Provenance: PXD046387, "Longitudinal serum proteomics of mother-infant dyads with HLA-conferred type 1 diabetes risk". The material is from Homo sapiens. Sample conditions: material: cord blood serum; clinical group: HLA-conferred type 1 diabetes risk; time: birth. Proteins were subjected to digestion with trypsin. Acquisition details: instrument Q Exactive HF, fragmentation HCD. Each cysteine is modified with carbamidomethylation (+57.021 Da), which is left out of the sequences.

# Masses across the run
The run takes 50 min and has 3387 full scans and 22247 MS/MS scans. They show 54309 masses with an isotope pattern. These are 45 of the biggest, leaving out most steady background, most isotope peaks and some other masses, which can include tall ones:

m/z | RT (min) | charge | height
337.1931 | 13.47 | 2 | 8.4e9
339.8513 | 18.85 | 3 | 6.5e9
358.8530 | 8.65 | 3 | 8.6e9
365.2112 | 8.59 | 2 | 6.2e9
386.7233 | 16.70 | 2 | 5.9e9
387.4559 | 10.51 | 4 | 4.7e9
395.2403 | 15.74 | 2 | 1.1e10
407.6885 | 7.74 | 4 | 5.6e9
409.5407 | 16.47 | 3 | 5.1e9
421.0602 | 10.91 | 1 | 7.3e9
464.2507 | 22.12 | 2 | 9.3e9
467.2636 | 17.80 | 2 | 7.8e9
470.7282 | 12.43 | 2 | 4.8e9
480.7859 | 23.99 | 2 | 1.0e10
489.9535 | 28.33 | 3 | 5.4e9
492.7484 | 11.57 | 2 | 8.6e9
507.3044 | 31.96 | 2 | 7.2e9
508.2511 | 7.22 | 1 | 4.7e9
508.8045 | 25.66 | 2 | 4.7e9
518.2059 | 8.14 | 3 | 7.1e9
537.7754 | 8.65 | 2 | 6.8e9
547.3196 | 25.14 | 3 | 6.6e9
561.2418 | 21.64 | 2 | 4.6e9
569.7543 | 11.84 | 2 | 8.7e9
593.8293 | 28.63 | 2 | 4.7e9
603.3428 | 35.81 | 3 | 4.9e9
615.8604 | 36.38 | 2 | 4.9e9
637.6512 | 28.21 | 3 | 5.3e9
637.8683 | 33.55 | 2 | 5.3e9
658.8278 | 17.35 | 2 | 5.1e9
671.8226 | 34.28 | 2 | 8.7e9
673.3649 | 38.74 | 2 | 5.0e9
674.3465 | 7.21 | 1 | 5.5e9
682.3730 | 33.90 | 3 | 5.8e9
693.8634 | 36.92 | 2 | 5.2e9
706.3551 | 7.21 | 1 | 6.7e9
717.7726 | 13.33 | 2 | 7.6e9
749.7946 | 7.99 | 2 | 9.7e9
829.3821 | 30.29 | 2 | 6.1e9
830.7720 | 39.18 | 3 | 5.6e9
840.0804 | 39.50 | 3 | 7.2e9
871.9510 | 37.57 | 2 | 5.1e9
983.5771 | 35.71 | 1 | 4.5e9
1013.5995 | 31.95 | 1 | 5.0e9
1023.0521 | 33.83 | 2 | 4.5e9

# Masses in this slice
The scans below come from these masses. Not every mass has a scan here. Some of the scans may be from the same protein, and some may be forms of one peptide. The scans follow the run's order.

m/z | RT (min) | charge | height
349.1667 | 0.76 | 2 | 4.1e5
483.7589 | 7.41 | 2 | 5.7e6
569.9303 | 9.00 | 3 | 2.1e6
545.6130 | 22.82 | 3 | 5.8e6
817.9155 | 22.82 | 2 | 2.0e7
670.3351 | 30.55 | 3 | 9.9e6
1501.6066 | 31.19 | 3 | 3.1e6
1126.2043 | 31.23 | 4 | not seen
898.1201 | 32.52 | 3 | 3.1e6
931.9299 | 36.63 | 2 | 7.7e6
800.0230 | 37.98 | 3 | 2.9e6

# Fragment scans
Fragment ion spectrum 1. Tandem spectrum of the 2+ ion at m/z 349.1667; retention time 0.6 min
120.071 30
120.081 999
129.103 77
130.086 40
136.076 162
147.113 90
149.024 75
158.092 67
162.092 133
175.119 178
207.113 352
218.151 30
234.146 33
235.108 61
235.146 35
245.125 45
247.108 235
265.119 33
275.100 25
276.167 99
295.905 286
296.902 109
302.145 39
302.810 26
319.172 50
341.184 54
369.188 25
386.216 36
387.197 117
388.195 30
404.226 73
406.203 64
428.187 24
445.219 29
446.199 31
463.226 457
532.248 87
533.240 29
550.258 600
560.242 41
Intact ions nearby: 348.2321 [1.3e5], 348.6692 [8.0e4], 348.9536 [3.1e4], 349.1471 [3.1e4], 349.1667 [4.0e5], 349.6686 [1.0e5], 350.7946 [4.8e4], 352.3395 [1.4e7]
Best hit: FSGSGSR
Reliability: 99%
Fragment ions: 120.08 is immonium F, 550.26 is y6, 463.23 is y5, 207.11 is a2, 175.12 is y1, 532.25 is y6-H2O, 158.09 is y1-NH3, 406.20 is y4, 235.11 is b2, 319.17 is y3, 245.13 is y2-NH3, 302.15 is y3-NH3, 446.20 is y5-NH3, 388.20 is y4-H2O, 445.22 is y5-H2O

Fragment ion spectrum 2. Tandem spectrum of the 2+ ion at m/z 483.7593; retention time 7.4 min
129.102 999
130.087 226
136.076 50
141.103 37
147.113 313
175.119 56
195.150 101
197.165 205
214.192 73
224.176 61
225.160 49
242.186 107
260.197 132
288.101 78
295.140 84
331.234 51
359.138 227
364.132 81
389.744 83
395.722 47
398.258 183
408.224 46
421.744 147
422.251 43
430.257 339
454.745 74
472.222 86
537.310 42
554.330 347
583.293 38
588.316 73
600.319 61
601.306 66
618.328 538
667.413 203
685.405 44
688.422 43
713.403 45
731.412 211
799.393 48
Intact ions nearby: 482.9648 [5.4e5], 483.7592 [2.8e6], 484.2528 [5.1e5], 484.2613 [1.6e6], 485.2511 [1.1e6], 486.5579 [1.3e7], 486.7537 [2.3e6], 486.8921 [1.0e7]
Best hit: KLCM[Dioxidation]AALK
Reliability: 90%
Source protein: Vitamin D-binding protein (GC, P02774)
Fragment ions: 129.10 is y1-H2O, 147.11 is y1, 130.09 is y1-NH3, 260.20 is y2, 242.19 is b2, 214.19 is a2, 224.18 is b2-H2O, 331.23 is y3, 225.16 is b2-NH3

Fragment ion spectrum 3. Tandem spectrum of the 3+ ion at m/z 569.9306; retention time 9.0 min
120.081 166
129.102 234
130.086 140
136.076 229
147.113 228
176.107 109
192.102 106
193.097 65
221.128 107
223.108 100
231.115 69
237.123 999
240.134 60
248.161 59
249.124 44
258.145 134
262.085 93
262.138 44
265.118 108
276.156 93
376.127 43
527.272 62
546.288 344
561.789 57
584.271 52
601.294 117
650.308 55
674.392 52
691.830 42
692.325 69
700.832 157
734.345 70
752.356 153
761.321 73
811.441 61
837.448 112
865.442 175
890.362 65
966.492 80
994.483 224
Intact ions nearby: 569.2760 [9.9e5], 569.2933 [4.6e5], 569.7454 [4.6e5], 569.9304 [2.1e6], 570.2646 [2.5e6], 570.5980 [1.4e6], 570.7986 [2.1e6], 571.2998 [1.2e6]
Best hit: no confident match

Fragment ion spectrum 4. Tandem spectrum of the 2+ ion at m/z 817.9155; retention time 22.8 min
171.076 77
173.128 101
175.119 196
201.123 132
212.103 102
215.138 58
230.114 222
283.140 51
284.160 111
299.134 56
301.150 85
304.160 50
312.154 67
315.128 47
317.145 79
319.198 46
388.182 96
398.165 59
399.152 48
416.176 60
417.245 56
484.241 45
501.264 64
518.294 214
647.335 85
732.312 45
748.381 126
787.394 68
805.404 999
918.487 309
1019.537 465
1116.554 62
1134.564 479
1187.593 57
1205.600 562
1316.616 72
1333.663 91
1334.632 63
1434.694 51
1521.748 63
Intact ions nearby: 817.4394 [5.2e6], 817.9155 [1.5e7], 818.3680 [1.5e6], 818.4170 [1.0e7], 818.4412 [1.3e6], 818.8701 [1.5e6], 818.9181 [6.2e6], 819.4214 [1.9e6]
Best hit: ISTQADTIGTETLER
Reliability: 99%
Source protein: Hemoglobin subunit zeta (HBZ, P02008) (or a close relative)
Fragment ions: 805.40 is y7, 1205.60 is y11, 1134.56 is y10, 1019.54 is y9, 918.49 is y8, 230.11 is int TQ, 518.29 is y4, 175.12 is y1, 201.12 is b2, 748.38 is y6, 284.16 is b3-H2O, 212.10 is int TQ-H2O, 173.13 is a2, 388.18 is int STQA, 1333.66 is y12, 301.15 is int TQA, 647.34 is y5, 317.15 is int STQ, 787.39 is y7-H2O, 501.26 is b5, 1521.75 is y14, 1116.55 is y10-H2O, 416.18 is int TQAD, 215.14 is int TI, 1187.59 is y11-H2O, 417.25 is y3, 299.13 is int STQ-H2O, 283.14 is int TQA-H2O, 1434.69 is y13, 304.16 is y2, 315.13 is int QAD, 484.24 is b5-NH3

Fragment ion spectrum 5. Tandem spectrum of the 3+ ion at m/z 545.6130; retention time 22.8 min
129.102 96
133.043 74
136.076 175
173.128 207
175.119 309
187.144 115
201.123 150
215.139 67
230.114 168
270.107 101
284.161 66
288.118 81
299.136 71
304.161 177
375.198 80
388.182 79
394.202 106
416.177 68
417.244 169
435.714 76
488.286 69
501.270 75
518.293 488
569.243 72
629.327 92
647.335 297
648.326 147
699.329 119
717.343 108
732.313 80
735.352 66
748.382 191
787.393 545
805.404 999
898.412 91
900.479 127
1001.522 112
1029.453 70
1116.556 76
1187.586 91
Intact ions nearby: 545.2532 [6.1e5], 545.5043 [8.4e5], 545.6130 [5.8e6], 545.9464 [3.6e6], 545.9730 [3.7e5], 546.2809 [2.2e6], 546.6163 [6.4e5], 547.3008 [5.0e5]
The same neutral mass as scan 4, in a different charge state and at about the same time. Recurring here: scan 4's b5, y1, y2, y3, y4, y5, y6 and y7.
Best hit: ISTQADTIGTETLER
Reliability: 99%
Source protein: Hemoglobin subunit zeta (HBZ, P02008) (or a close relative)
Fragment ions: 805.40 is y7, 787.39 is y7-H2O, 518.29 is y4, 175.12 is y1, 647.34 is y5, 173.13 is a2, 748.38 is y6, 304.16 is y2, 417.24 is y3, 230.11 is int TQ, 201.12 is b2, 900.48 is y8-H2O, 699.33 is b7-H2O, 187.14 is int TI-CO, 1001.52 is y9-H2O, 717.34 is b7, 394.20 is y7-H2O++, 270.11 is int ADT-H2O, 629.33 is y5-H2O, 1187.59 is y11-H2O, 288.12 is int ADT, 388.18 is int STQA, 1116.56 is y10-H2O, 501.27 is b5, 416.18 is int TQAD, 215.14 is int TI, 284.16 is b3-H2O
Looks chimeric with: RPHETGGYMLECVCLGNGK, charge 4, m/z 545.25; its peaks: 375.20 is y4, 735.35 is b7, 898.41 is b8, 1029.45 is b9

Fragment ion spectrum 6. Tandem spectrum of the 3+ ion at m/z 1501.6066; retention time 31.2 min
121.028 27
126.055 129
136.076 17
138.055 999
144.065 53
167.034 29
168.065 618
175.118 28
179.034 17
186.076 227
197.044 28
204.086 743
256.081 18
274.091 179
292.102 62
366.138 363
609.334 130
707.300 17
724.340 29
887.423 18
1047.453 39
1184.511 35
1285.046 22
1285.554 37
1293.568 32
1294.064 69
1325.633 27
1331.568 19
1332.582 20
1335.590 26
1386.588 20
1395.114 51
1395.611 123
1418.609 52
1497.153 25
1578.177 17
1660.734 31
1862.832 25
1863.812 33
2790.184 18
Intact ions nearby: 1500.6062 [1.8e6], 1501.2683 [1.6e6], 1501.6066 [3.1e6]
Best hit: none found

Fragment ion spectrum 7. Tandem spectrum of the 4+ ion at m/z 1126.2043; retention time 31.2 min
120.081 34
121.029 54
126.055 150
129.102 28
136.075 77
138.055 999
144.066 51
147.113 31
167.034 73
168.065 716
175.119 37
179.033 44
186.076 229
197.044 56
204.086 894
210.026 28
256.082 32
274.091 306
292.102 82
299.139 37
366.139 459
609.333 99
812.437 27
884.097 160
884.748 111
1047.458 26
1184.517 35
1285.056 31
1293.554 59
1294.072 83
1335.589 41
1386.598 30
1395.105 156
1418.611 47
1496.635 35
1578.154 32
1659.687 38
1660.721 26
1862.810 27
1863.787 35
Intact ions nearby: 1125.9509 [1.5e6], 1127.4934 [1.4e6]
Best hit: SPYYN[Glycan:HexNAc4Hex5NeuAc1]VSDEISFHCYDGYTLR picked at isotope +2
Reliability: 90%
Source protein: Complement factor B (CFB, P00751)
Fragment ions: 138.06 is HexNAc fragment oxonium, 204.09 is HexNAc oxonium, 168.07 is HexNAc-2H2O oxonium, 366.14 is HexHexNAc oxonium, 274.09 is NeuAc-H2O oxonium, 186.08 is HexNAc-H2O oxonium, 1395.11 is Y1++, 609.33 is y5, 292.10 is NeuAc oxonium, 136.08 is immonium Y, 1293.55 is Y0++, 144.07 is HexNAc fragment oxonium, 1418.61 is y11, 175.12 is y1, 1184.52 is y9, 1496.64 is Y2++, 120.08 is immonium F, 1862.81 is y15, 1660.72 is y13, 1047.46 is y8

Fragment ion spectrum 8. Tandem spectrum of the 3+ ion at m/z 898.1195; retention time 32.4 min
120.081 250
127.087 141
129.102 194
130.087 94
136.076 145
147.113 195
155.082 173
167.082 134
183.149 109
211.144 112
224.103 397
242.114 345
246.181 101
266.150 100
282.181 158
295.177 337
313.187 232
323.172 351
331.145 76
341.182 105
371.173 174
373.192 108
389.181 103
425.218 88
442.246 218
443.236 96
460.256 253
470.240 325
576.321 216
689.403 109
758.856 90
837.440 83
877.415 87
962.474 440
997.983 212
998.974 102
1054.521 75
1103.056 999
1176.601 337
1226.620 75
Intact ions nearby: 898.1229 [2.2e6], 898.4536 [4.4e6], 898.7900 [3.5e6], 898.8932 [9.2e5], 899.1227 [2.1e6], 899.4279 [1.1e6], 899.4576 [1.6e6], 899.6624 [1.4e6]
Best hit: GPSVFPLAPCSRSTSESTAALGCLVK
Reliability: 90%
Source protein: Immunoglobulin heavy constant gamma 2 (IGHG2, P01859) (or a close relative)
Fragment ions: 1103.06 is y21++, 962.47 is y18++, 224.10 is b3-H2O, 323.17 is b4-H2O, 242.11 is b3, 1176.60 is y22++, 470.24 is b5-H2O, 120.08 is immonium F, 313.19 is a4, 576.32 is y5, 997.98 is y19++, 147.11 is y1, 129.10 is y1-H2O, 155.08 is b2, 282.18 is int PLA, 127.09 is a2, 211.14 is int PL, 183.15 is int PL-CO, 689.40 is y6, 373.19 is int CLV, 341.18 is b4, 246.18 is y2, 130.09 is y1-NH3, 331.15 is int LGC, 1054.52 is y20++

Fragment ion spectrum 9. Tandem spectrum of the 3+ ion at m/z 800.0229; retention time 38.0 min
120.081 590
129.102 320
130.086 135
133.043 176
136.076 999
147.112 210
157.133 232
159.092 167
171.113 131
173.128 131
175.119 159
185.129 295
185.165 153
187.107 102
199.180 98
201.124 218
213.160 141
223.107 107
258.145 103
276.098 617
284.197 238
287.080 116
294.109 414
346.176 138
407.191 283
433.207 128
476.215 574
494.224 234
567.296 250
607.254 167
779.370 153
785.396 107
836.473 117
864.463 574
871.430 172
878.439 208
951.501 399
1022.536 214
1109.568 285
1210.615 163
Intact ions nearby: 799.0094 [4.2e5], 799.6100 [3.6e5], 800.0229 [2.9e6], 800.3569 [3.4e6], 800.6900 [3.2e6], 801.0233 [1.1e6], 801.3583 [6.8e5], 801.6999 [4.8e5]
Best hit: [Carbamyl]-SYLSMVGSCCTSASPTVCFLK
Reliability: 90%
Source protein: Vitamin D-binding protein (GC, P02774)
Fragment ions: 136.08 is immonium Y, 276.10 is b2-H2O, 120.08 is immonium F, 476.22 is b4-H2O, 864.46 is y7, 294.11 is b2, 951.50 is y8, 129.10 is y1-H2O, 1109.57 is y10, 407.19 is b3, 567.30 is y4, 494.22 is b4, 201.12 is int LS, 1022.54 is y9, 147.11 is y1, 133.04 is immonium C(cam), 607.25 is b5-H2O, 1210.62 is y11, 130.09 is y1-NH3, 173.13 is int LS-CO

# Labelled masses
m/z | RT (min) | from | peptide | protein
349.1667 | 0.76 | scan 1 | FSGSGSR | -
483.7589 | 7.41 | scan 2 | KLCM[Dioxidation]AALK | GC
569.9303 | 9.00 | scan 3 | unassigned | -
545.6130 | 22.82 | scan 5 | ISTQADTIGTETLER | HBZ (or a close relative)
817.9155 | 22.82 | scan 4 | ISTQADTIGTETLER | HBZ (or a close relative)
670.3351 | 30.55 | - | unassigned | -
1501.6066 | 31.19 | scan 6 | unassigned | -
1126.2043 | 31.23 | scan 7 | SPYYN[Glycan:HexNAc4Hex5NeuAc1]VSDEISFHCYDGYTLR picked at isotope +2 | CFB
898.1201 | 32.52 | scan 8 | GPSVFPLAPCSRSTSESTAALGCLVK | IGHG2 (or a close relative)
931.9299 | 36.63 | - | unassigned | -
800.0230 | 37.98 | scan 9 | [Carbamyl]-SYLSMVGSCCTSASPTVCFLK | GC

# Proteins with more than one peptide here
- Scans 2 and 9: 2 peptides of Vitamin D-binding protein (GC, P02774). These scans cover residues 120-127 and 181-201 of its 474 residues.